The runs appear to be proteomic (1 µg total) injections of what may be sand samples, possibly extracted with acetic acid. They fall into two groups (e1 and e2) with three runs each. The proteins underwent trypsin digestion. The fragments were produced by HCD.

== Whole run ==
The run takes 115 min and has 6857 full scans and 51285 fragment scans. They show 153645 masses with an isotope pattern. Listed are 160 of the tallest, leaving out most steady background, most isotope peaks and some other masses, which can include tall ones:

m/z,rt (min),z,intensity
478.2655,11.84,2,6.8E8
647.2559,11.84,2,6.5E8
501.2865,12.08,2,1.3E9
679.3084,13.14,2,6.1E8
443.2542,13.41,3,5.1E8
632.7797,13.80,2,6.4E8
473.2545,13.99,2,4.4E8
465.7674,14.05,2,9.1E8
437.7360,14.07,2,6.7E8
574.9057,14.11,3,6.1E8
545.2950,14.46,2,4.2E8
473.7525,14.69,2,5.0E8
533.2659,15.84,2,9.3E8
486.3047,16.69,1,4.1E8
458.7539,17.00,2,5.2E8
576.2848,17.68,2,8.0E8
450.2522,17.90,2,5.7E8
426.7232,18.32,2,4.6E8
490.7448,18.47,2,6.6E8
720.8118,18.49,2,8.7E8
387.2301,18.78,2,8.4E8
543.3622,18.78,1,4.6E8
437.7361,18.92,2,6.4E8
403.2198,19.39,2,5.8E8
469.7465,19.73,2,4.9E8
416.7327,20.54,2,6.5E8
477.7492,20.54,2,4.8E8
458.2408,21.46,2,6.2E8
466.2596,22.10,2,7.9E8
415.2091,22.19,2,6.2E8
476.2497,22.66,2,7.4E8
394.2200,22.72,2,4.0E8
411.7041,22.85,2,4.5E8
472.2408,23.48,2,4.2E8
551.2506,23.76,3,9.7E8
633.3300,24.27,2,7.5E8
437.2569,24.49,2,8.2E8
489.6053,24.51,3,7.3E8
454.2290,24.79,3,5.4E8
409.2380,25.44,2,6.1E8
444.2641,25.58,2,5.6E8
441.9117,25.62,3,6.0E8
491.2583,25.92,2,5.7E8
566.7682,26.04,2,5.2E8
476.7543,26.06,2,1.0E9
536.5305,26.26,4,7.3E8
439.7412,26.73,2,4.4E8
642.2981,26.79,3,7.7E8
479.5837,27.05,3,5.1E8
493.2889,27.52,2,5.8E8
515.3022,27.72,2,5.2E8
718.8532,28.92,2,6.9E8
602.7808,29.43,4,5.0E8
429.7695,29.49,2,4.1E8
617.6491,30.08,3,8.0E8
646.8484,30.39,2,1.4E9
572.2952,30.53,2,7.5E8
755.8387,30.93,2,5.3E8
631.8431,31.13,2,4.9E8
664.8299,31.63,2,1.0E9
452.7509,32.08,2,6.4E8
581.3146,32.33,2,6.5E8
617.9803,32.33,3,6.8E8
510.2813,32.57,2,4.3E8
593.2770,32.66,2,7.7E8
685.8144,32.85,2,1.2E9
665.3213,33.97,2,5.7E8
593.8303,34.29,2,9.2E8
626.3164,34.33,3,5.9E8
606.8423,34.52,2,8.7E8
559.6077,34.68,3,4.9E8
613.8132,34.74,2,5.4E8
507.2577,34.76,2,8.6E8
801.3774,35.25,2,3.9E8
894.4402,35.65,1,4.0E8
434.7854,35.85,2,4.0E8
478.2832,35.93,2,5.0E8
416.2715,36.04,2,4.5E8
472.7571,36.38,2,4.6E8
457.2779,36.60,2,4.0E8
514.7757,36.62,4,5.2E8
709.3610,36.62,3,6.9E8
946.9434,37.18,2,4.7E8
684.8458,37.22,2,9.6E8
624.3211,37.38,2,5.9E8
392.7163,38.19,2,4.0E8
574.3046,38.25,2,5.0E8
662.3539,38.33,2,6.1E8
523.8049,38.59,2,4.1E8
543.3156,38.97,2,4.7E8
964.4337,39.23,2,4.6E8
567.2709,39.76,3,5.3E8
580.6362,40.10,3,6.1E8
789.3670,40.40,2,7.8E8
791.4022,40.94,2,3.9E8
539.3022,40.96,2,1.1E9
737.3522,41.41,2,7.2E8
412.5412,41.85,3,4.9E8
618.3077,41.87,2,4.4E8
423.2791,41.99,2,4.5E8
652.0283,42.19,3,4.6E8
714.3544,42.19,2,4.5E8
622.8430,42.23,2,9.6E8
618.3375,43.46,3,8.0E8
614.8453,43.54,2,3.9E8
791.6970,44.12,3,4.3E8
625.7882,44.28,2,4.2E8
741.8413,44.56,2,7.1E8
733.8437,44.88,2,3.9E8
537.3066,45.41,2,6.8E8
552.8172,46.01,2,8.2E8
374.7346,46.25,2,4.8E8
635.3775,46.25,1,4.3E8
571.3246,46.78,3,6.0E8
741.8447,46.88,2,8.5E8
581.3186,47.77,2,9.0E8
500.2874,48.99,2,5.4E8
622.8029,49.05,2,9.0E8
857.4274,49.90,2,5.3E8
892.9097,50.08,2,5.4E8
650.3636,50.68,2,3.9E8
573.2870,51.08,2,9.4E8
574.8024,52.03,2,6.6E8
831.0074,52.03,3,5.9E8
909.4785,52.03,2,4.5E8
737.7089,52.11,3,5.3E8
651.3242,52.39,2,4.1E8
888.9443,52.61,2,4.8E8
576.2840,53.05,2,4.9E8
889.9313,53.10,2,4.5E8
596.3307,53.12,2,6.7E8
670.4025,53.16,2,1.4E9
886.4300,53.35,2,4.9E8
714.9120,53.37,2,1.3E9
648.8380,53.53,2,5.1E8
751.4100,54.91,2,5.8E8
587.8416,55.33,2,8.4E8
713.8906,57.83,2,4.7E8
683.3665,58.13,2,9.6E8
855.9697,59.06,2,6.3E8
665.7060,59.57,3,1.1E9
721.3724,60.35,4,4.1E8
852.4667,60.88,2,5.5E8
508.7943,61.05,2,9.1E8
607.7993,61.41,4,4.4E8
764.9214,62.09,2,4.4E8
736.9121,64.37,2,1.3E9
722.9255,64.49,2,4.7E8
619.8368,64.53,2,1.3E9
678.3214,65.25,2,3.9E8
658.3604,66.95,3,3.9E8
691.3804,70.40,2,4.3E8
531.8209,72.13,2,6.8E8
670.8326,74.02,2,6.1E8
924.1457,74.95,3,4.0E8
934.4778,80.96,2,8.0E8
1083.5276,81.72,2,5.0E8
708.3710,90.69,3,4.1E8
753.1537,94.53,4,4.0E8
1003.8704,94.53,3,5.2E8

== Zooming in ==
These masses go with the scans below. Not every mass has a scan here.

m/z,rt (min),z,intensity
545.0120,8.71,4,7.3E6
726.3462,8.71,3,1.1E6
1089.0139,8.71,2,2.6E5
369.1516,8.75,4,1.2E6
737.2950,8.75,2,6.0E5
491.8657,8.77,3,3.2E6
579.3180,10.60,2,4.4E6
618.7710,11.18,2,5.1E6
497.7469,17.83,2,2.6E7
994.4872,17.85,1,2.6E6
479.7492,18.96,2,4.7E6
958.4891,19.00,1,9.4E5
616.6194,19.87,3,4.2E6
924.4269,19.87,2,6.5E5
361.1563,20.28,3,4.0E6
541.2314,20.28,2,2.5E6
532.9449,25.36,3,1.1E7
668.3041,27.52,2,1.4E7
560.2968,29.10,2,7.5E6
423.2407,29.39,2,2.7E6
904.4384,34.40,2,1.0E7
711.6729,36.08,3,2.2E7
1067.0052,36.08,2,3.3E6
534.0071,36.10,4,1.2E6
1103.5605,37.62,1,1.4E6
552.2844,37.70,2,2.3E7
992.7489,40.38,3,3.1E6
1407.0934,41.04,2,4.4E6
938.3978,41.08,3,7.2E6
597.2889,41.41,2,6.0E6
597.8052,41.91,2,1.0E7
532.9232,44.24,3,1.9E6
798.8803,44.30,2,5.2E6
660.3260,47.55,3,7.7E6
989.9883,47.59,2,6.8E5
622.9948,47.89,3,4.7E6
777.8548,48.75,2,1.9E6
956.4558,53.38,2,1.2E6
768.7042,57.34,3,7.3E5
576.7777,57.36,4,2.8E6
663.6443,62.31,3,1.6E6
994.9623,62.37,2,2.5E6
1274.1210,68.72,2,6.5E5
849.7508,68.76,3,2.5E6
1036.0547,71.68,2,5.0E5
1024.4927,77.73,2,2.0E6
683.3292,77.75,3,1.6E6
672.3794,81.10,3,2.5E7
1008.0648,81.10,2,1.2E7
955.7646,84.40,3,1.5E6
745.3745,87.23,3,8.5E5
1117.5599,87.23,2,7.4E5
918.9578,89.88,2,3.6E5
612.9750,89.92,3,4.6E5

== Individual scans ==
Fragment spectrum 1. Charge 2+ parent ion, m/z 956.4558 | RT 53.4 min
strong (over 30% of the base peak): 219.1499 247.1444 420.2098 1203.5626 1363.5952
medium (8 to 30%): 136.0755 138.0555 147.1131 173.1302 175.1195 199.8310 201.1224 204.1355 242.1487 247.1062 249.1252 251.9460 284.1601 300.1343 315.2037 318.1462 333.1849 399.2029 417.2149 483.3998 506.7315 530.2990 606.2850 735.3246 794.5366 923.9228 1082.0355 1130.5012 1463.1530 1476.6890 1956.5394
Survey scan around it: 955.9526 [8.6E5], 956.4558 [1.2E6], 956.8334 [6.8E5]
Hits:
  VFTSIC[+57.0215]PGNSLEWSEGK isolated at M+1	99%
What each peak is:
  147.1131 y1
  204.1355 y2
  420.2098 y4
  606.2850 y5
  735.3246 y6
  1203.5626 y11
  1363.5952 y12
  1476.6890 y13
  247.1444 b2
  417.2149 b4-H2O
  530.2990 b5-H2O
  219.1499 a2
  173.1302 internal SI-CO
  201.1224 internal SI
  249.1252 internal FT

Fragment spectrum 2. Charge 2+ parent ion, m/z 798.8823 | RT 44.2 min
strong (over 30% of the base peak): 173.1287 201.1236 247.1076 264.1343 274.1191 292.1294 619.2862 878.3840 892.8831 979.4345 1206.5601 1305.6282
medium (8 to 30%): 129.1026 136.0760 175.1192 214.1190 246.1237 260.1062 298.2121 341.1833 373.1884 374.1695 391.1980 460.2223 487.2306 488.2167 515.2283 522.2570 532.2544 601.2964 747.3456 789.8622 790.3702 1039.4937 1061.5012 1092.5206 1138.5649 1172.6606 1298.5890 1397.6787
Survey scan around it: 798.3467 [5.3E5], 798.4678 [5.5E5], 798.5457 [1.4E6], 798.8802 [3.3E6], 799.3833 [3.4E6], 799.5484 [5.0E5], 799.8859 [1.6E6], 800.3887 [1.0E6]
Hits:
  QYVNITMQSPMER	99%
What each peak is:
  175.1192 y1
  532.2544 y4
  619.2862 y5
  747.3456 y6
  878.3840 y7
  979.4345 y8
  1092.5206 y9
  1206.5601 y10
  1305.6282 y11
  292.1294 b2
  391.1980 b3
  515.2283 y4-NH3
  274.1191 b2-H2O
  373.1884 b3-H2O
  487.2306 b4-H2O
  488.2167 b4-NH3
  601.2964 b5-NH3
  264.1343 a2
  790.3702 precursor-NH3 2+
  214.1190 internal VN
  260.1062 internal MQ
  460.2223 internal NITM
  136.0760 imm(Y)

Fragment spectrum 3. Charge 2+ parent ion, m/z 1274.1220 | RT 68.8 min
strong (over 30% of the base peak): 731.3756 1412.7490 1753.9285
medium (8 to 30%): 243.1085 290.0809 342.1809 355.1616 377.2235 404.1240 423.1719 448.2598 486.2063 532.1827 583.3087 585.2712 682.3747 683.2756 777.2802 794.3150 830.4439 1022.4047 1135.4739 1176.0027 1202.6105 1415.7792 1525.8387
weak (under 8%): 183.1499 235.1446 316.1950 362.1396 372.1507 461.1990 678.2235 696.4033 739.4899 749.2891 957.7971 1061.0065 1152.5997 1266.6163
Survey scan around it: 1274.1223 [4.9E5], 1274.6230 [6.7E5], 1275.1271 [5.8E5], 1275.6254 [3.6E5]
Hits:
  VYC[+57.0215]ENQPMLPIGLSDVPGEAMVK	90%
What each peak is:
  377.2235 y3
  448.2598 y4
  731.3756 y7
  830.4439 y8
  1202.6105 y12
  1412.7490 y14
  1525.8387 y15
  1753.9285 y17
  423.1719 b3
  794.3150 b6
  1022.4047 b8
  777.2802 b6-NH3
  235.1446 a2
  243.1085 internal NQ
  290.0809 internal C[+57.0215]E
  355.1616 internal PGEA
  372.1507 internal ENQ
  404.1240 internal C[+57.0215]EN
  486.2063 internal PGEAM
  532.1827 internal C[+57.0215]ENQ
  583.3087 internal PIGLSD
  585.2712 internal PGEAMV

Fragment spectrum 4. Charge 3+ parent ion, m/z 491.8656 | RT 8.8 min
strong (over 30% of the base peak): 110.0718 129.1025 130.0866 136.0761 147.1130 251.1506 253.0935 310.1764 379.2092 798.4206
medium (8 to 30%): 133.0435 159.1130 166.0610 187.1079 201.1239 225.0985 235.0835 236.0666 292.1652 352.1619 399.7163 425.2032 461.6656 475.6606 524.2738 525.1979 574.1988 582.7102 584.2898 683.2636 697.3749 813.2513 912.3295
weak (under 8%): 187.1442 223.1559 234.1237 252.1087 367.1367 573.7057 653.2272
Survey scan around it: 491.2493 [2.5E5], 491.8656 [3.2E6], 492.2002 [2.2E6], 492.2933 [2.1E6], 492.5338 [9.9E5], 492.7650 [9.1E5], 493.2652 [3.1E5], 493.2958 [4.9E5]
Hits:
  DHNDGNC[+57.0215]HVDYK	99%
What each peak is:
  147.1130 y1
  310.1764 y2
  425.2032 y3
  524.2738 y4
  253.0935 b2
  367.1367 b3
  653.2272 b6
  813.2513 b7
  475.6606 b8 2+
  525.1979 b9 2+
  582.7102 b10 2+
  129.1025 y1-H2O
  130.0866 y1-NH3
  292.1652 y2-H2O
  235.0835 b2-H2O
  573.7057 b10-H2O 2+
  574.1988 b10-NH3 2+
  225.0985 a2
  252.1087 internal HN
  352.1619 internal HVD
  110.0718 imm(H)
  133.0435 imm(C(cam))
  136.0761 imm(Y)

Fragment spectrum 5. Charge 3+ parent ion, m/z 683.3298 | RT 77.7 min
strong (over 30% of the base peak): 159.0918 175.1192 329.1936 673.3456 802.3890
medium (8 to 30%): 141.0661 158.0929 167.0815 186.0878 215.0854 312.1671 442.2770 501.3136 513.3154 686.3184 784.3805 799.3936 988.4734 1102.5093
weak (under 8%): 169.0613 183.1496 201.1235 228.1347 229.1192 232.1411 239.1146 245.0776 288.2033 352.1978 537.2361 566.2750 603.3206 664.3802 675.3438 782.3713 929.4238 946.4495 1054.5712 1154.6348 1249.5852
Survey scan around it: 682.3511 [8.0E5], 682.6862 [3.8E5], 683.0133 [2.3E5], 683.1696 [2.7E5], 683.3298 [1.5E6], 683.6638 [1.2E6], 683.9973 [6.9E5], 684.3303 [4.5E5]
Hits:
  NADGTLNLFNWEC[+57.0215]AIPGR	99%
What each peak is:
  175.1192 y1
  232.1411 y2
  329.1936 y3
  442.2770 y4
  513.3154 y5
  673.3456 y6
  802.3890 y7
  988.4734 y8
  1102.5093 y9
  1249.5852 y10
  186.0878 b2
  686.3184 b7
  799.3936 b8
  312.1671 y3-NH3
  784.3805 y7-H2O
  169.0613 b2-NH3
  782.3713 b8-NH3
  158.0929 a2
  228.1347 internal LN
  159.0918 imm(W)

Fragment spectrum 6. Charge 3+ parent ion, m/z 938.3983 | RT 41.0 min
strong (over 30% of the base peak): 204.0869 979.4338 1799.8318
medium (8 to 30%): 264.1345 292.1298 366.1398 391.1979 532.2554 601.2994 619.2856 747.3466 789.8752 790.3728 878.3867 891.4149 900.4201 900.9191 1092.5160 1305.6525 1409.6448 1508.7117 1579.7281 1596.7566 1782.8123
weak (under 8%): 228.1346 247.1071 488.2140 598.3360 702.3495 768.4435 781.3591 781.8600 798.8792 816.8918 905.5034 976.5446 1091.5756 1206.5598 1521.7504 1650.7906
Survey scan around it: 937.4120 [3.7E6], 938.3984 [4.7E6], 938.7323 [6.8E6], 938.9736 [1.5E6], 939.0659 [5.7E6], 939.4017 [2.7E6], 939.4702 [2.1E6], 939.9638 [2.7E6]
Hits:
  QYVN[+1216.4229]ITMQSPMER	90%
What each peak is:
  532.2554 y4
  619.2856 y5
  747.3466 y6
  878.3867 y7
  979.4338 y8
  1092.5160 y9
  1206.5598 y10
  292.1298 b2
  391.1979 b3
  488.2140 b4-NH3
  601.2994 b5-NH3
  702.3495 b6-NH3
  264.1345 a2
  204.0869 HexNAc
  366.1398 HexHexNAc
  798.8792 Y0 2+
  900.4201 Y1 2+
  1596.7566 Y0
  1799.8318 Y1
  228.1346 internal NI
  900.9191 Y1 2+ M+1

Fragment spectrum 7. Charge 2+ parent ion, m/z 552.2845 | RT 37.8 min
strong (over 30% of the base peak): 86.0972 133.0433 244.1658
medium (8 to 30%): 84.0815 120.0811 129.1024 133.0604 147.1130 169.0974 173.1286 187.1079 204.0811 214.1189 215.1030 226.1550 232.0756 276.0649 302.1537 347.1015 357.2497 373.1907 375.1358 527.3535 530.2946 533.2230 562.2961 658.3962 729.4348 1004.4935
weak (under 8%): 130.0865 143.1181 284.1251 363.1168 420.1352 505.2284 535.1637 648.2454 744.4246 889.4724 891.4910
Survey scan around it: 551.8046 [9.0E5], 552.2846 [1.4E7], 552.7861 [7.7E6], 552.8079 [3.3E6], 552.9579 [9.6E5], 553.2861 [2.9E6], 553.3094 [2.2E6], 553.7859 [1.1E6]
Hits:
  VDC[+57.0215]AMGIIPK	99%
What each peak is:
  147.1130 y1
  244.1658 y2
  357.2497 y3
  527.3535 y5
  658.3962 y6
  729.4348 y7
  889.4724 y8
  1004.4935 y9
  215.1030 b2
  375.1358 b3
  129.1024 y1-H2O
  130.0865 y1-NH3
  226.1550 y2-H2O
  187.1079 a2
  204.0811 internal C[+57.0215]A-CO
  232.0756 internal C[+57.0215]A
  276.0649 internal DC[+57.0215]
  302.1537 internal MGI
  347.1015 internal DC[+57.0215]A
  363.1168 internal C[+57.0215]AM
  373.1907 internal AMGI
  420.1352 internal C[+57.0215]AMG
  84.0815 imm(K-NH3)
  86.0972 imm(L/I)
  133.0433 imm(C(cam))

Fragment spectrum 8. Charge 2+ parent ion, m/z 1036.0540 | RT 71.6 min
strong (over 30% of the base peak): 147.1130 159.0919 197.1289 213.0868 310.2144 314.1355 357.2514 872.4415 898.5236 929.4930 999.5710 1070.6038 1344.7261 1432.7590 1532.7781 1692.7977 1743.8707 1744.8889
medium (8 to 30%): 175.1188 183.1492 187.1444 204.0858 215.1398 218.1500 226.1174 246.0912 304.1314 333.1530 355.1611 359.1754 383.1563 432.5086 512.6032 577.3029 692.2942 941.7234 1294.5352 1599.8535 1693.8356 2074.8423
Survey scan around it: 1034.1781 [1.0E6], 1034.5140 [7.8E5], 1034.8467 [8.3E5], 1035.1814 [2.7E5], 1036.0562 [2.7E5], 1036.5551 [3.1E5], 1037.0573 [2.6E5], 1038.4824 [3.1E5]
Hits:
  LTLPDTSC[+57.0215]LATGLEIEPLK	90%
What each peak is:
  147.1130 y1
  357.2514 y3
  898.5236 y8
  999.5710 y9
  1070.6038 y10
  1743.8707 y16
  872.4415 y16 2+
  215.1398 b2
  197.1289 b2-H2O
  310.2144 b3-H2O
  187.1444 a2
  314.1355 internal PDT
  1744.8889 y16 M+1

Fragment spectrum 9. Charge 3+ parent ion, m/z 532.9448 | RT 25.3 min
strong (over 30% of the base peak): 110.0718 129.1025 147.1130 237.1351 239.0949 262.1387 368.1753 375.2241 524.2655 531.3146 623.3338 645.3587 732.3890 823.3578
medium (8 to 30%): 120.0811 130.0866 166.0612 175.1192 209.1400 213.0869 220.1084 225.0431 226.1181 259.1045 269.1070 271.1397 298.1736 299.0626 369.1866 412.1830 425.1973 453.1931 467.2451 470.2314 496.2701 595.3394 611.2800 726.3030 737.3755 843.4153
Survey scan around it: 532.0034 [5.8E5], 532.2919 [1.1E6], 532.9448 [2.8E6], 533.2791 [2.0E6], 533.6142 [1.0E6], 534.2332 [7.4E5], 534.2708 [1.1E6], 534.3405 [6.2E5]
Hits:
  VHMVGVNQSNGVIDK	99%
What each peak is:
  147.1130 y1
  262.1387 y2
  375.2241 y3
  531.3146 y5
  645.3587 y6
  732.3890 y7
  237.1351 b2
  368.1753 b3
  467.2451 b4
  524.2655 b5
  623.3338 b6
  737.3755 b7
  129.1025 y1-H2O
  130.0866 y1-NH3
  843.4153 y8-NH3
  209.1400 a2
  496.2701 a5
  595.3394 a6
  259.1045 internal SNG
  269.1070 internal HM
  271.1397 internal GVN
  425.1973 internal HMVG
  110.0718 imm(H)

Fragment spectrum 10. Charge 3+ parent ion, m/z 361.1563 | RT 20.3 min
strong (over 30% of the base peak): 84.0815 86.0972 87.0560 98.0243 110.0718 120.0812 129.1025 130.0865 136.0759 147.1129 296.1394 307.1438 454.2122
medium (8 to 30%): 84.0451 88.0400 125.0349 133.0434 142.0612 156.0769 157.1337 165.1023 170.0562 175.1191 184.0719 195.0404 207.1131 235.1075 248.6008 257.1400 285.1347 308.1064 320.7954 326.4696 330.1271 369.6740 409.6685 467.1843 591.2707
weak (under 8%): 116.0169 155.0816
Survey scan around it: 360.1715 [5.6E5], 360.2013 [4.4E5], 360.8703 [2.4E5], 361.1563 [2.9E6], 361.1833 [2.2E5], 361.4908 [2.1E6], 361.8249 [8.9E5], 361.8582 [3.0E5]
Hits:
  NNDFHFC[+57.0215]K	99%
What each peak is:
  147.1129 y1
  307.1438 y2
  454.2122 y3
  591.2707 y4
  296.1394 y4 2+
  369.6740 y5 2+
  129.1025 y1-H2O
  130.0865 y1-NH3
  87.0560 a1
  257.1400 internal FH-CO
  285.1347 internal FH
  308.1064 internal FC[+57.0215]
  84.0815 imm(K-NH3)
  88.0400 imm(D)
  110.0718 imm(H)
  120.0812 imm(F)
  133.0434 imm(C(cam))

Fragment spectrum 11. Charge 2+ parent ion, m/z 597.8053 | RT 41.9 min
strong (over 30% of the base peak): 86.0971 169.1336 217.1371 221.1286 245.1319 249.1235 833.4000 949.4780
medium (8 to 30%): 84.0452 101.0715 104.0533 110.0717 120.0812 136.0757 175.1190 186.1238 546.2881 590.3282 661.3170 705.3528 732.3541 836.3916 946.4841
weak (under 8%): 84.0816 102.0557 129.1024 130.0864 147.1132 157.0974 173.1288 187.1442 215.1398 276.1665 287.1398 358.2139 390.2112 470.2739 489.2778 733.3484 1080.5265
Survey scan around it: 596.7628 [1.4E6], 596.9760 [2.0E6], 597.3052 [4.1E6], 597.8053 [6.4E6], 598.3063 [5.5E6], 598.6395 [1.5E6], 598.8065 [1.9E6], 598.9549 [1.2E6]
Hits:
  TFITADELER	99%
What each peak is:
  175.1190 y1
  546.2881 y4
  661.3170 y5
  732.3541 y6
  833.4000 y7
  946.4841 y8
  249.1235 b2
  221.1286 a2
  187.1442 internal IT-CO
  215.1398 internal IT
  84.0452 imm(E-H2O)
  86.0971 imm(L/I)
  102.0557 imm(E)
  120.0812 imm(F)

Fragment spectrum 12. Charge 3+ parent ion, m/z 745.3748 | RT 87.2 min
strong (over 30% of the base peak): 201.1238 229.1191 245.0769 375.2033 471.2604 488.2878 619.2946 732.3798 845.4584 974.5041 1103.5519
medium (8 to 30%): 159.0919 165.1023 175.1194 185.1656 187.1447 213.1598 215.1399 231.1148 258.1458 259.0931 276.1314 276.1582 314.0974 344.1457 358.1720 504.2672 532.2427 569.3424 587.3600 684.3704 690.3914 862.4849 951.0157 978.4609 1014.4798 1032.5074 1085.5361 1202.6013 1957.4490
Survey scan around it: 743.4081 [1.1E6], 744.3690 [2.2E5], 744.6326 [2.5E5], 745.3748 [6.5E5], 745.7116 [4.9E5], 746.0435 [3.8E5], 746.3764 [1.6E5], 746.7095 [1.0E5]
Hits:
  QFVLVDESNVEELIDEVEK	99%
What each peak is:
  276.1582 y2
  504.2672 y4
  619.2946 y5
  732.3798 y6
  845.4584 y7
  974.5041 y8
  1103.5519 y9
  1202.6013 y10
  276.1314 b2
  375.2033 b3
  488.2878 b4
  587.3600 b5
  1032.5074 b9
  258.1458 y2-H2O
  1085.5361 y9-H2O
  358.1720 b3-NH3
  471.2604 b4-NH3
  569.3424 b5-H2O
  684.3704 b6-H2O
  1014.4798 b9-H2O
  185.1656 internal VL-CO
  201.1238 internal VE-CO
  213.1598 internal VL
  229.1191 internal VE
  245.0769 internal DE
  259.0931 internal EE
  344.1457 internal VDE

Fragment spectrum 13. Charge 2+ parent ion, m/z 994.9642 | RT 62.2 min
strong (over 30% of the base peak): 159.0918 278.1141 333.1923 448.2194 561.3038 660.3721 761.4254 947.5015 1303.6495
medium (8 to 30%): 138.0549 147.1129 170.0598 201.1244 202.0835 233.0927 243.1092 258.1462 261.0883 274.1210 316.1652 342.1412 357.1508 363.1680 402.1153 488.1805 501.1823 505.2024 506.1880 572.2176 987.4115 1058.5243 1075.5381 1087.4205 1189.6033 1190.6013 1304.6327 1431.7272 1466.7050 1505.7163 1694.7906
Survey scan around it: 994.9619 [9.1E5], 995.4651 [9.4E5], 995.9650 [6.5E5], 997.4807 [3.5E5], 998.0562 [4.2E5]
Hits:
  YNSGTYNNQWTVLDWK	99%
What each peak is:
  147.1129 y1
  333.1923 y2
  448.2194 y3
  561.3038 y4
  660.3721 y5
  761.4254 y6
  947.5015 y7
  1189.6033 y9
  1303.6495 y10
  1466.7050 y11
  278.1141 b2
  316.1652 y2-NH3
  1058.5243 y8-NH3
  1694.7906 y14-NH3
  261.0883 b2-NH3
  505.2024 b5-H2O
  506.1880 b5-NH3
  201.1244 internal TV
  202.0835 internal NS
  243.1092 internal NQ
  357.1508 internal NNQ
  159.0918 imm(W)

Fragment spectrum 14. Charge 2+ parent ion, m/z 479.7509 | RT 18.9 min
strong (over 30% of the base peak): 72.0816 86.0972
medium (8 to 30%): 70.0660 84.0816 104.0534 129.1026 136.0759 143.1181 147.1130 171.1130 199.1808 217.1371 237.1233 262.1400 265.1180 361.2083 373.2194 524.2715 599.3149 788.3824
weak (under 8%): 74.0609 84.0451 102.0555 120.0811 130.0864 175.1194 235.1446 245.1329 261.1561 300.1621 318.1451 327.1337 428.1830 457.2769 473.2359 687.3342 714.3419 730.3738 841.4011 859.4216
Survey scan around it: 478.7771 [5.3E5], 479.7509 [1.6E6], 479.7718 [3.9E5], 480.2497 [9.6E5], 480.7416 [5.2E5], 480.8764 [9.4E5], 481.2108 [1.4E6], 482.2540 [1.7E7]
Hits:
  VATYYVDK	99%
What each peak is:
  147.1130 y1
  262.1400 y2
  361.2083 y3
  524.2715 y4
  687.3342 y5
  788.3824 y6
  859.4216 y7
  171.1130 b2
  129.1026 y1-H2O
  130.0864 y1-NH3
  143.1181 a2
  237.1233 internal TY-CO
  265.1180 internal TY
  327.1337 internal YY
  428.1830 internal TYY
  72.0816 imm(V)
  74.0609 imm(T)
  84.0816 imm(K-NH3)
  136.0759 imm(Y)

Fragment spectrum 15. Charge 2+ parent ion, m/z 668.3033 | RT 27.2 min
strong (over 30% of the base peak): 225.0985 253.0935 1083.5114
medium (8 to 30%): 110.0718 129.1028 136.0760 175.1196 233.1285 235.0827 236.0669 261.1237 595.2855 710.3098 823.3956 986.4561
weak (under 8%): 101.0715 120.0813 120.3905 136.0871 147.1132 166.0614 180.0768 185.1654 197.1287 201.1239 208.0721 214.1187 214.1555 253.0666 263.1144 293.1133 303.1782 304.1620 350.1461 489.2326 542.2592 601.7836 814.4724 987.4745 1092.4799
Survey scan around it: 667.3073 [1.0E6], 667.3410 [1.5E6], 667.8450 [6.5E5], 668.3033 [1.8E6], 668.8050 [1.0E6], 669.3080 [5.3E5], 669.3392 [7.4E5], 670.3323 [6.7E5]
Hits:
  DHPYIDYEAGR	99%
What each peak is:
  175.1196 y1
  303.1782 y3
  595.2855 y5
  710.3098 y6
  823.3956 y7
  986.4561 y8
  1083.5114 y9
  542.2592 y9 2+
  253.0935 b2
  350.1461 b3
  601.7836 y10-H2O 2+
  235.0827 b2-H2O
  225.0985 a2
  233.1285 internal PY-CO
  261.1237 internal PY
  293.1133 internal YE
  489.2326 internal PYID
  110.0718 imm(H)
  136.0760 imm(Y)

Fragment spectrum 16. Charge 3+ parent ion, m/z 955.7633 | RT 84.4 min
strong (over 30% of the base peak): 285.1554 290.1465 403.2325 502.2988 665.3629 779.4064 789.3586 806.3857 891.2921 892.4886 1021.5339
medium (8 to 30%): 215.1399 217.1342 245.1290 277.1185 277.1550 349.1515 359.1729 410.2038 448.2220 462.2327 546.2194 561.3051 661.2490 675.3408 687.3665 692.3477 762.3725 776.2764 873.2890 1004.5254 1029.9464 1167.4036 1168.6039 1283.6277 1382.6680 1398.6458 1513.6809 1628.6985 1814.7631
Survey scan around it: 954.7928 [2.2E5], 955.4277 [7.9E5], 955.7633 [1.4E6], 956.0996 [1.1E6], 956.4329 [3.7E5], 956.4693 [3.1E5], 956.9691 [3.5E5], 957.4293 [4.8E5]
Hits:
  VGQYLMNPFGEDDDDFELNYVLDR isolated at M+1	98%
What each peak is:
  290.1465 y2
  403.2325 y3
  502.2988 y4
  665.3629 y5
  779.4064 y6
  892.4886 y7
  1021.5339 y8
  1168.6039 y9
  1283.6277 y10
  1398.6458 y11
  1513.6809 y12
  1628.6985 y13
  1814.7631 y15
  1029.9464 y17 2+
  285.1554 b3
  448.2220 b4
  561.3051 b5
  692.3477 b6
  806.3857 b7
  762.3725 y6-NH3
  789.3586 b7-NH3
  217.1342 internal PF-CO
  245.1290 internal PF
  277.1185 internal FE
  277.1550 internal YL
  349.1515 internal GQY
  359.1729 internal LMN
  462.2327 internal GQYL
  546.2194 internal PFGED
  661.2490 internal PFGEDD

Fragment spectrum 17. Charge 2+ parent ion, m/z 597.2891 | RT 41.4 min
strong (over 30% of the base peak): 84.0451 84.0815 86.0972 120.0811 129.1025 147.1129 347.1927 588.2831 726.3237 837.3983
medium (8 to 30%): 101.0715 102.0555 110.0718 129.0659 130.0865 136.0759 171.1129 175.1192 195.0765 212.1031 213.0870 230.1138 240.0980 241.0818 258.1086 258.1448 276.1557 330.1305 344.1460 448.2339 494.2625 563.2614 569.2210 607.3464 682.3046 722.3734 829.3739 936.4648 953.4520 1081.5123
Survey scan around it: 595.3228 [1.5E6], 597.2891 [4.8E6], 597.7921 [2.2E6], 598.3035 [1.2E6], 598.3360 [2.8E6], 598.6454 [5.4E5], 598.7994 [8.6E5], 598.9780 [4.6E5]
Hits:
  QEVDDLFAEK	99%
What each peak is:
  147.1129 y1
  276.1557 y2
  347.1927 y3
  494.2625 y4
  607.3464 y5
  722.3734 y6
  837.3983 y7
  936.4648 y8
  258.1086 b2
  129.1025 y1-H2O
  130.0865 y1-NH3
  258.1448 y2-H2O
  240.0980 b2-H2O
  241.0818 b2-NH3
  569.2210 b5-H2O
  682.3046 b6-H2O
  829.3739 b7-H2O
  101.0715 a1
  230.1138 a2
  588.2831 precursor-H2O 2+
  330.1305 internal VDD
  344.1460 internal EVD
  84.0451 imm(E-H2O)
  84.0815 imm(K-NH3)
  86.0972 imm(L/I)
  102.0555 imm(E)
  120.0811 imm(F)

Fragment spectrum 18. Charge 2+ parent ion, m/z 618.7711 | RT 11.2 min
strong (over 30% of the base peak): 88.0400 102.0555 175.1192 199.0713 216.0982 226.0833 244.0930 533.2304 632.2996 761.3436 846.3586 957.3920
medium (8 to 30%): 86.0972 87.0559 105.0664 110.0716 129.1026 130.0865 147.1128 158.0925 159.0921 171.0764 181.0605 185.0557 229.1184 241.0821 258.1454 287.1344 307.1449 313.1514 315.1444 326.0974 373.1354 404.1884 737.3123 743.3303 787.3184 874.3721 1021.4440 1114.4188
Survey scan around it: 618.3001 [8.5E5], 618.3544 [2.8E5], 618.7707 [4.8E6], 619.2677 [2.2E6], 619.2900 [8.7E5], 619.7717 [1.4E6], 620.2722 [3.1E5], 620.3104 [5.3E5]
Hits:
  SQFHC[+57.0215]AETEK	85%
What each peak is:
  147.1128 y1
  737.3123 y6
  874.3721 y7
  1021.4440 y8
  216.0982 b2
  129.1026 y1-H2O
  130.0865 y1-NH3
  258.1454 y2-H2O
  199.0713 b2-NH3
  102.0555 imm(E)
  110.0716 imm(H)

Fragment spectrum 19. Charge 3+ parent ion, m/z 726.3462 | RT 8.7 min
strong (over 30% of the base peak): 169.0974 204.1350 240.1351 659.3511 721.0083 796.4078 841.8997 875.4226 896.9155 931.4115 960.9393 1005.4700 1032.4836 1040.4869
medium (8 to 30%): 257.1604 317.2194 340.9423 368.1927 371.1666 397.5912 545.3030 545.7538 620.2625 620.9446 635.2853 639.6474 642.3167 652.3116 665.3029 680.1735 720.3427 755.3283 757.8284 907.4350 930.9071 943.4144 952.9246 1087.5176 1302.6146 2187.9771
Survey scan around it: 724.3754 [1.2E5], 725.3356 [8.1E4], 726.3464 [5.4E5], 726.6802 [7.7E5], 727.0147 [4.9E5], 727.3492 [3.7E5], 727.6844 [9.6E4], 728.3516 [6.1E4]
Hits:
  PAAQQNQHSQYQHNGGNLGK	99%
What each peak is:
  204.1350 y2
  317.2194 y3
  545.3030 y6
  659.3511 y7
  796.4078 y8
  1087.5176 y10
  1302.6146 y12
  720.3427 y13 2+
  1040.4869 y19 2+
  169.0974 b2
  240.1351 b3
  368.1927 b4
  875.4226 b8
  545.7538 b10 2+
  930.9071 b17 2+
  642.3167 y7-NH3
  907.4350 y9-NH3
  896.9155 y16-NH3 2+
  960.9393 y17-NH3 2+
  371.1666 internal QQN
  931.4115 b17 2+ M+1

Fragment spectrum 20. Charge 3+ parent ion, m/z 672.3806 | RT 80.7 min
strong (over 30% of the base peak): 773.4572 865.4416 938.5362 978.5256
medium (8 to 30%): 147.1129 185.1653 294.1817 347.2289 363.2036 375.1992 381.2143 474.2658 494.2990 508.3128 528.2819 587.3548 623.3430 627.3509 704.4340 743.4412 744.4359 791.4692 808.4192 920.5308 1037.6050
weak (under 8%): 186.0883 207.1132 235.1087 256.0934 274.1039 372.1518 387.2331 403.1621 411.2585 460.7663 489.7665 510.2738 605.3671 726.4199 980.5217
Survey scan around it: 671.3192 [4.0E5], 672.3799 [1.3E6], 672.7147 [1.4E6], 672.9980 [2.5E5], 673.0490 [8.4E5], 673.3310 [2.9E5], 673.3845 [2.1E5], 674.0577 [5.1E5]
Hits:
  VPTLPPVSFVIGGQEFSLK	98%
What each peak is:
  147.1129 y1
  347.2289 y3
  494.2990 y4
  623.3430 y5
  808.4192 y7
  865.4416 y8
  978.5256 y9
  489.7665 y9 2+
  411.2585 b4
  508.3128 b5
  605.3671 b6
  704.4340 b7
  791.4692 b8
  938.5362 b9
  1037.6050 b10
  587.3548 b6-H2O
  773.4572 b8-H2O
  920.5308 b9-H2O
  186.0883 internal GQ
  207.1132 internal SF-CO
  235.1087 internal SF
  294.1817 internal PPV
  372.1518 internal GGQE
  381.2143 internal PPVS
  528.2819 internal PPVSF
  627.3509 internal PPVSFV

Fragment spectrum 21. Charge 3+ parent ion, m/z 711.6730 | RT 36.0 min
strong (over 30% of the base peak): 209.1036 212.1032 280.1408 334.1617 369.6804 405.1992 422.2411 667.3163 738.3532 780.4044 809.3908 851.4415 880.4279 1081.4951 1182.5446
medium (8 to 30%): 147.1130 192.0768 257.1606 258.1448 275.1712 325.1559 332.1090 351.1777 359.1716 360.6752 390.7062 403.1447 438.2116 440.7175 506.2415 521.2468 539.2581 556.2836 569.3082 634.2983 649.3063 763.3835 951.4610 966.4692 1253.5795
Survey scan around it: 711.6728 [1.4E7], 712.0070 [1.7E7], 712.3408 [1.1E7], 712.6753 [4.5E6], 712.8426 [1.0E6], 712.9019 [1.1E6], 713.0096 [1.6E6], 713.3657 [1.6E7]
Hits:
  AHAASTQAAAATDDAPNFFQK	99%
What each peak is:
  147.1130 y1
  275.1712 y2
  422.2411 y3
  569.3082 y4
  780.4044 y6
  390.7062 y6 2+
  851.4415 y7
  966.4692 y8
  1081.4951 y9
  1182.5446 y10
  1253.5795 y11
  209.1036 b2
  280.1408 b3
  351.1777 b4
  438.2116 b5
  539.2581 b6
  667.3163 b7
  334.1617 b7 2+
  738.3532 b8
  369.6804 b8 2+
  809.3908 b9
  405.1992 b9 2+
  880.4279 b10
  440.7175 b10 2+
  951.4610 b11
  257.1606 y2-H2O
  258.1448 y2-NH3
  763.3835 y6-NH3
  521.2468 b6-H2O
  649.3063 b7-H2O
  325.1559 b7-H2O 2+
  360.6752 b8-H2O 2+
  212.1032 internal PN
  332.1090 internal TDD
  359.1716 internal PNF
  403.1447 internal ATDD
  506.2415 internal PNFF
  634.2983 internal PNFFQ

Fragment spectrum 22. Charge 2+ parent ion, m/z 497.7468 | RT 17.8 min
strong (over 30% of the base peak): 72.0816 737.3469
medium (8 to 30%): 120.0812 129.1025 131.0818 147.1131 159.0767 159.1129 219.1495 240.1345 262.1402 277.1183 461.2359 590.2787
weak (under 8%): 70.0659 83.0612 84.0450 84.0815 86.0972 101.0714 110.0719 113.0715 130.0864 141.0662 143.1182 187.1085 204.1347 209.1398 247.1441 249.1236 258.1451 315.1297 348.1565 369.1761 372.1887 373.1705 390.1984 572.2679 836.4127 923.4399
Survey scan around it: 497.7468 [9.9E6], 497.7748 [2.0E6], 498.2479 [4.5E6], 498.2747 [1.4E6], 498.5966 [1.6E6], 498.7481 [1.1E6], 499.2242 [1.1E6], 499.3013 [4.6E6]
Hits:
  ASVFEAQDK	99%
What each peak is:
  147.1131 y1
  262.1402 y2
  390.1984 y3
  461.2359 y4
  590.2787 y5
  737.3469 y6
  369.1761 y6 2+
  836.4127 y7
  923.4399 y8
  159.0767 b2
  258.1451 b3
  129.1025 y1-H2O
  130.0864 y1-NH3
  372.1887 y3-H2O
  373.1705 y3-NH3
  572.2679 y5-H2O
  141.0662 b2-H2O
  240.1345 b3-H2O
  131.0818 a2
  159.1129 internal SV-CO
  187.1085 internal SV
  219.1495 internal VF-CO
  247.1441 internal VF
  249.1236 internal FE-CO
  277.1183 internal FE
  315.1297 internal AQD
  348.1565 internal FEA
  72.0816 imm(V)
  84.0450 imm(E-H2O)
  84.0815 imm(K-NH3)
  101.0714 imm(Q)
  120.0812 imm(F)

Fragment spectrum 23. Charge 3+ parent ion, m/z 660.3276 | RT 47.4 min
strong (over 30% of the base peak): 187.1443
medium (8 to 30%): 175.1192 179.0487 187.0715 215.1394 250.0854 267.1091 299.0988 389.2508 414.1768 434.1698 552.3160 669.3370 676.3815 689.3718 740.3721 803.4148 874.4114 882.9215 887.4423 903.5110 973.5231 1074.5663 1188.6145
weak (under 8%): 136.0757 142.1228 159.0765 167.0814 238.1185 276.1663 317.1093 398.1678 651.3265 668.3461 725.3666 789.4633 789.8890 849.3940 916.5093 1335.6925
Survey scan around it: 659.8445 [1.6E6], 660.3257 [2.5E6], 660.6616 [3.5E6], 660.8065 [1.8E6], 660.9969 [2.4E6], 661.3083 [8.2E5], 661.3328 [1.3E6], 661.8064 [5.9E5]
Hits:
  TIGEENFNTGINHYLTR	99%
What each peak is:
  175.1192 y1
  276.1663 y2
  389.2508 y3
  552.3160 y4
  689.3718 y5
  803.4148 y6
  916.5093 y7
  973.5231 y8
  1074.5663 y9
  1188.6145 y10
  1335.6925 y11
  668.3461 y11 2+
  725.3666 y12 2+
  789.8890 y13 2+
  882.9215 y15 2+
  215.1394 b2
  874.4114 y15-NH3 2+
  187.1443 a2
  159.0765 internal TG
  187.0715 internal GE
  136.0757 imm(Y)
Probably co-isolated: DGGSVNLGMTVIR, 2+, precursor 659.85. Ions: b4 317.1093, y6 676.3815, y7 789.4633, y8 903.5110

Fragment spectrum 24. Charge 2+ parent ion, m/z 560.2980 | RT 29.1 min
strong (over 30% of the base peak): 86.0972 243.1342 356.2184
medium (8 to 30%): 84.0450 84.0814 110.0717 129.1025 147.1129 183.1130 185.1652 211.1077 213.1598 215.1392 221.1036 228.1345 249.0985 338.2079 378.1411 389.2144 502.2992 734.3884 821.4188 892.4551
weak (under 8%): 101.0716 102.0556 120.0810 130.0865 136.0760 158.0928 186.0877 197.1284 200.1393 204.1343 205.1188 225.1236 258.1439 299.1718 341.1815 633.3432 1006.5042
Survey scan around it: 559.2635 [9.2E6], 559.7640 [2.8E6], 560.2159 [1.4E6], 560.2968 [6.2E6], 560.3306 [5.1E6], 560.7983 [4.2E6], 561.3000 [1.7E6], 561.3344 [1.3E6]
Hits:
  LNASTMLGQGK	99%
What each peak is:
  147.1129 y1
  204.1343 y2
  389.2144 y4
  502.2992 y5
  633.3432 y6
  734.3884 y7
  821.4188 y8
  892.4551 y9
  1006.5042 y10
  228.1345 b2
  299.1718 b3
  129.1025 y1-H2O
  130.0865 y1-NH3
  211.1077 b2-NH3
  200.1393 a2
  158.0928 internal NA-CO
  186.0877 internal NA
  84.0450 imm(Q-NH3)
  84.0814 imm(K-NH3)
  86.0972 imm(L/I)
  101.0716 imm(Q)

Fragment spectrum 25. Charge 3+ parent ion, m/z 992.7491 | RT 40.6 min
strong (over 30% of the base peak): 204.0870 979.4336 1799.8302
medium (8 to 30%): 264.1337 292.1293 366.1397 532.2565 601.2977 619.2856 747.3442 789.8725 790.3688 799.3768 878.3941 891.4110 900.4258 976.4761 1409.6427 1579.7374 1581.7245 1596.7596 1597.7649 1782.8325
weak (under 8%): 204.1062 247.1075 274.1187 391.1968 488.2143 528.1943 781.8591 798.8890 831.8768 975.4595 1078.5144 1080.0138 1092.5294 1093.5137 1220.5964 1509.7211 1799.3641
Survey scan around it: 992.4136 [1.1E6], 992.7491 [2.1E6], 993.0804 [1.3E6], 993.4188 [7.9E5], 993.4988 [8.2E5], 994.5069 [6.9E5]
Hits:
  QYVN[+1378.4757]ITMQSPMER isolated at M+1	90%
What each peak is:
  532.2565 y4
  619.2856 y5
  747.3442 y6
  878.3941 y7
  979.4336 y8
  1092.5294 y9
  292.1293 b2
  391.1968 b3
  274.1187 b2-H2O
  488.2143 b4-NH3
  601.2977 b5-NH3
  264.1337 a2
  204.0870 HexNAc
  366.1397 HexHexNAc
  528.1943 Hex2HexNAc
  798.8890 Y0 2+
  900.4258 Y1 2+
  1596.7596 Y0
  1799.8302 Y1
  1597.7649 Y0 M+1

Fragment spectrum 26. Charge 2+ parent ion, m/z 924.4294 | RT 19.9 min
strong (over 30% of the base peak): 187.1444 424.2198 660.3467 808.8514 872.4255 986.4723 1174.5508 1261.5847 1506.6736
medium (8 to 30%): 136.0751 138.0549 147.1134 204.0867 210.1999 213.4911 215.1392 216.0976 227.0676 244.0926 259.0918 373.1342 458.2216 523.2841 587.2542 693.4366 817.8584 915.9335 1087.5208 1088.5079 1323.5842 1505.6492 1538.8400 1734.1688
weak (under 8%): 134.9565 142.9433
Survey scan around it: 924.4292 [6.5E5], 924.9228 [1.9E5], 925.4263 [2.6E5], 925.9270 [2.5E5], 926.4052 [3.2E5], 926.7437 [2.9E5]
Hits:
  TIQDESSTNPDHVGGYK	99%
What each peak is:
  147.1134 y1
  424.2198 y4
  523.2841 y5
  660.3467 y6
  872.4255 y8
  986.4723 y9
  1087.5208 y10
  1174.5508 y11
  1261.5847 y12
  1505.6492 y14
  215.1392 b2
  458.2216 b4
  808.8514 y15-NH3 2+
  187.1444 a2
  216.0976 internal TN
  244.0926 internal QD
  373.1342 internal QDE
  136.0751 imm(Y)

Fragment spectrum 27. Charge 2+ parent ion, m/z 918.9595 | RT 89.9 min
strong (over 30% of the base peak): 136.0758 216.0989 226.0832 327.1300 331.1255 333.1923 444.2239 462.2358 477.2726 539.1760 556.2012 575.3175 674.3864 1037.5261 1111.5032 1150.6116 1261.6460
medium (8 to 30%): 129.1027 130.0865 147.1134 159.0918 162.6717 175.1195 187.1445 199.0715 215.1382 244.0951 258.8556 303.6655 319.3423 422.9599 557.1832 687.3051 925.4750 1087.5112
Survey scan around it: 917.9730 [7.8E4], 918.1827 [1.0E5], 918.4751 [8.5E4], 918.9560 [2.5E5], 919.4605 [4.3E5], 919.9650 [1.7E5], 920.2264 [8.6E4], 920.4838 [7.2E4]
Hits:
  ENTNDLIESFVLEWK	99%
What each peak is:
  147.1134 y1
  333.1923 y2
  462.2358 y3
  575.3175 y4
  674.3864 y5
  1037.5261 y8
  1150.6116 y9
  244.0951 b2
  687.3051 b6
  129.1027 y1-H2O
  130.0865 y1-NH3
  444.2239 y3-H2O
  226.0832 b2-H2O
  327.1300 b3-H2O
  556.2012 b5-H2O
  557.1832 b5-NH3
  216.0989 a2
  331.1255 internal TND
  159.0918 imm(W)

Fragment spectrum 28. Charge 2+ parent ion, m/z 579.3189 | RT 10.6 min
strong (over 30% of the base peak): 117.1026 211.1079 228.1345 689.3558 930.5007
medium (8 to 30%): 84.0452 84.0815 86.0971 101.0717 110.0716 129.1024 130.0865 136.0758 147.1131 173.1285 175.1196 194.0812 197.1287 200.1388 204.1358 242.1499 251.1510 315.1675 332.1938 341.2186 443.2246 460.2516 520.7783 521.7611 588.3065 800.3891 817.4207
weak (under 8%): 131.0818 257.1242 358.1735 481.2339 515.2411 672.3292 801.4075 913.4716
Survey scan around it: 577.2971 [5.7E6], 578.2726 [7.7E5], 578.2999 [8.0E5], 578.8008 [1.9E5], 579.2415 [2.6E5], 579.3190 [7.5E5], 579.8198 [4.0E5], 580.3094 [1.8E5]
Hits:
  VQLQTQQQGK	99%
What each peak is:
  147.1131 y1
  204.1358 y2
  332.1938 y3
  460.2516 y4
  588.3065 y5
  689.3558 y6
  817.4207 y7
  930.5007 y8
  228.1345 b2
  341.2186 b3
  129.1024 y1-H2O
  130.0865 y1-NH3
  315.1675 y3-NH3
  443.2246 y4-NH3
  672.3292 y6-NH3
  800.3891 y7-NH3
  913.4716 y8-NH3
  520.7783 y9-H2O 2+
  211.1079 b2-NH3
  200.1388 a2
  242.1499 internal QL
  257.1242 internal QQ
  358.1735 internal QTQ
  84.0452 imm(Q-NH3)
  84.0815 imm(K-NH3)
  86.0971 imm(L/I)
  101.0717 imm(Q)

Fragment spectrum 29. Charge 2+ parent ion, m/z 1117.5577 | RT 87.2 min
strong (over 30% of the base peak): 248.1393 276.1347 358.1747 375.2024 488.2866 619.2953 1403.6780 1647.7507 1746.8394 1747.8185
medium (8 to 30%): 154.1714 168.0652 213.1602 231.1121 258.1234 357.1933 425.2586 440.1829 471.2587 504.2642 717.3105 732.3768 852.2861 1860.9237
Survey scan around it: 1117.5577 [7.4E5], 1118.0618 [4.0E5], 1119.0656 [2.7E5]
The same neutral mass as scan 12, in a different charge state and at about the same time. The peaks in common include scan 12's b2, b3, b4, y4, y5 and y6.
Hits:
  QFVLVDESNVEELIDEVEK	90%
What each peak is:
  504.2642 y4
  619.2953 y5
  732.3768 y6
  1403.6780 y12
  1647.7507 y14
  1746.8394 y15
  276.1347 b2
  375.2024 b3
  488.2866 b4
  258.1234 b2-H2O
  357.1933 b3-H2O
  358.1747 b3-NH3
  471.2587 b4-NH3
  248.1393 a2
  213.1602 internal VL

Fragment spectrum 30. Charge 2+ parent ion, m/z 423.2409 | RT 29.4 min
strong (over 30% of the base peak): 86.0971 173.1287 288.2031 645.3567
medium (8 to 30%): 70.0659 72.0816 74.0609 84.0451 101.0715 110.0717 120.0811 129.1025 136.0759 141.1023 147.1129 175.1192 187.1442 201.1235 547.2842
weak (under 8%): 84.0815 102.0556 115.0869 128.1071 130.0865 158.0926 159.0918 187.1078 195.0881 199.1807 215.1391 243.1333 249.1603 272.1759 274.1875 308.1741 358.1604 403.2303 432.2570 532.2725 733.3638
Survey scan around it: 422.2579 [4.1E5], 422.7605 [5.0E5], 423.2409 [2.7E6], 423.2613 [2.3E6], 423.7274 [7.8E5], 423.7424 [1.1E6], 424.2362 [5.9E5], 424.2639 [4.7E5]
Hits:
  TVLEDIR	98%
What each peak is:
  175.1192 y1
  288.2031 y2
  403.2303 y3
  532.2725 y4
  645.3567 y5
  201.1235 b2
  158.0926 y1-NH3
  74.0609 a1
  173.1287 a2
  215.1391 internal LE-CO
  243.1333 internal LE
  358.1604 internal LED
  72.0816 imm(V)
  84.0451 imm(E-H2O)
  86.0971 imm(L/I)
  102.0556 imm(E)

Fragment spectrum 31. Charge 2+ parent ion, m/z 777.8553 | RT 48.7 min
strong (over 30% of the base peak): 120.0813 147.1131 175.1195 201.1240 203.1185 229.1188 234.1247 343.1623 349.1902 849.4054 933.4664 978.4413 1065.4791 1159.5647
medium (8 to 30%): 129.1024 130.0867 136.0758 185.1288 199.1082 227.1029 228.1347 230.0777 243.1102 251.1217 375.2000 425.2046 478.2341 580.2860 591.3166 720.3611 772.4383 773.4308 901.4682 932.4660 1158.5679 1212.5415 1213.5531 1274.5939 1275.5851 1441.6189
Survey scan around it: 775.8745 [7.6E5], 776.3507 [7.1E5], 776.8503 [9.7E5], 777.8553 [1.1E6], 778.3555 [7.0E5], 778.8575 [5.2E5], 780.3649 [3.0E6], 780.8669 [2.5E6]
Hits:
  IDNFSEEELEAMK	99%
What each peak is:
  147.1131 y1
  349.1902 y3
  478.2341 y4
  591.3166 y5
  720.3611 y6
  849.4054 y7
  425.2046 y7 2+
  978.4413 y8
  1065.4791 y9
  1212.5415 y10
  1441.6189 y12
  229.1188 b2
  343.1623 b3
  129.1024 y1-H2O
  130.0867 y1-NH3
  201.1240 a2
  230.0777 internal DN
  120.0813 imm(F)
  1213.5531 y10 M+1

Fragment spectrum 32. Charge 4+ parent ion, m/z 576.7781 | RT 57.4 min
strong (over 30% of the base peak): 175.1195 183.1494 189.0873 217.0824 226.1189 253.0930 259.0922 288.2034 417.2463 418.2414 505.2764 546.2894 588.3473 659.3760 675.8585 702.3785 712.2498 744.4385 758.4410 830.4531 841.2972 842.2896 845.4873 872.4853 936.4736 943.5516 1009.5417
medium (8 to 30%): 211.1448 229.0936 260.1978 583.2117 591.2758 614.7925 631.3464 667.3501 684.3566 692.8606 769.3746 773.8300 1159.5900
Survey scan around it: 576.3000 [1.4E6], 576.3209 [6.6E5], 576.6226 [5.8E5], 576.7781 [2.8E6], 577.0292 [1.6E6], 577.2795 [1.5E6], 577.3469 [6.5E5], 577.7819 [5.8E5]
Hits:
  SQDHDEEINNLHNVIEELR	99%
What each peak is:
  175.1195 y1
  288.2034 y2
  417.2463 y3
  546.2894 y4
  659.3760 y5
  758.4410 y6
  872.4853 y7
  1009.5417 y8
  505.2764 y8 2+
  675.8585 y11 2+
  583.2117 b5
  712.2498 b6
  841.2972 b7
  773.8300 b13 2+
  667.3501 y11-NH3 2+
  229.0936 internal NN
  253.0930 internal DH
  259.0922 internal EE

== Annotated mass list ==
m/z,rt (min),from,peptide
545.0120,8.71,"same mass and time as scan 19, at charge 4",PAAQQNQHSQYQHNGGNLGK
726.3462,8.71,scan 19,PAAQQNQHSQYQHNGGNLGK
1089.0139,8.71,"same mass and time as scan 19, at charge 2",PAAQQNQHSQYQHNGGNLGK
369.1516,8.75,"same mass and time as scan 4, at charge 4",DHNDGNC[+57.0215]HVDYK
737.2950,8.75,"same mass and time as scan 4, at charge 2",DHNDGNC[+57.0215]HVDYK
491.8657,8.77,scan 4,DHNDGNC[+57.0215]HVDYK
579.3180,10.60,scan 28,VQLQTQQQGK
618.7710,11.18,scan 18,SQFHC[+57.0215]AETEK
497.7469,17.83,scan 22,ASVFEAQDK
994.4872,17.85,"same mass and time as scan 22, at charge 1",ASVFEAQDK
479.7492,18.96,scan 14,VATYYVDK
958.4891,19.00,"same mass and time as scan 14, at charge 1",VATYYVDK
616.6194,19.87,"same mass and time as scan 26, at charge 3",TIQDESSTNPDHVGGYK
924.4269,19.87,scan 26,TIQDESSTNPDHVGGYK
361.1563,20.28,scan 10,NNDFHFC[+57.0215]K
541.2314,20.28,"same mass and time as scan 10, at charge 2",NNDFHFC[+57.0215]K
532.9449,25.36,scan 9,VHMVGVNQSNGVIDK
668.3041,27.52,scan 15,DHPYIDYEAGR
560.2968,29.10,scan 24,LNASTMLGQGK
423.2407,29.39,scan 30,TVLEDIR
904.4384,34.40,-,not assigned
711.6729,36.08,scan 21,AHAASTQAAAATDDAPNFFQK
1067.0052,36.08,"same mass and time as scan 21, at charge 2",AHAASTQAAAATDDAPNFFQK
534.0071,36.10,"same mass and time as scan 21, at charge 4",AHAASTQAAAATDDAPNFFQK
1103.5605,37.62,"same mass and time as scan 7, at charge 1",VDC[+57.0215]AMGIIPK
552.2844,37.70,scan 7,VDC[+57.0215]AMGIIPK
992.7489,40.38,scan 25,QYVN[+1378.4757]ITMQSPMER isolated at M+1
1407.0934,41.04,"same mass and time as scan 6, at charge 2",QYVN[+1216.4229]ITMQSPMER
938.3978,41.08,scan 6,QYVN[+1216.4229]ITMQSPMER
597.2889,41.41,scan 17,QEVDDLFAEK
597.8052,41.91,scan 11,TFITADELER
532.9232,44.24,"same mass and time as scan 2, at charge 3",QYVNITMQSPMER
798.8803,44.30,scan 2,QYVNITMQSPMER
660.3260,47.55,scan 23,TIGEENFNTGINHYLTR
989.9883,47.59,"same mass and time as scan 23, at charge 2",TIGEENFNTGINHYLTR
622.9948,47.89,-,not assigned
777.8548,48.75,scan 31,IDNFSEEELEAMK
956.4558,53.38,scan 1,VFTSIC[+57.0215]PGNSLEWSEGK isolated at M+1
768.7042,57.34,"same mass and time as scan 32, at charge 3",SQDHDEEINNLHNVIEELR
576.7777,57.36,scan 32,SQDHDEEINNLHNVIEELR
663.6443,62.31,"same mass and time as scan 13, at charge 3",YNSGTYNNQWTVLDWK
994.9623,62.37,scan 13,YNSGTYNNQWTVLDWK
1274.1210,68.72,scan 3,VYC[+57.0215]ENQPMLPIGLSDVPGEAMVK
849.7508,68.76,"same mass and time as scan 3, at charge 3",VYC[+57.0215]ENQPMLPIGLSDVPGEAMVK
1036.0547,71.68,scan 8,LTLPDTSC[+57.0215]LATGLEIEPLK
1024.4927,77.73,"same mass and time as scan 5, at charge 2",NADGTLNLFNWEC[+57.0215]AIPGR
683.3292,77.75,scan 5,NADGTLNLFNWEC[+57.0215]AIPGR
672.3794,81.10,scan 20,VPTLPPVSFVIGGQEFSLK
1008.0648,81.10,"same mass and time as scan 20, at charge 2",VPTLPPVSFVIGGQEFSLK
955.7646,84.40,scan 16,VGQYLMNPFGEDDDDFELNYVLDR isolated at M+1
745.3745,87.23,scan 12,QFVLVDESNVEELIDEVEK
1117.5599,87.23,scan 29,QFVLVDESNVEELIDEVEK
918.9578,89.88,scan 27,ENTNDLIESFVLEWK
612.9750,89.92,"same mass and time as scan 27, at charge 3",ENTNDLIESFVLEWK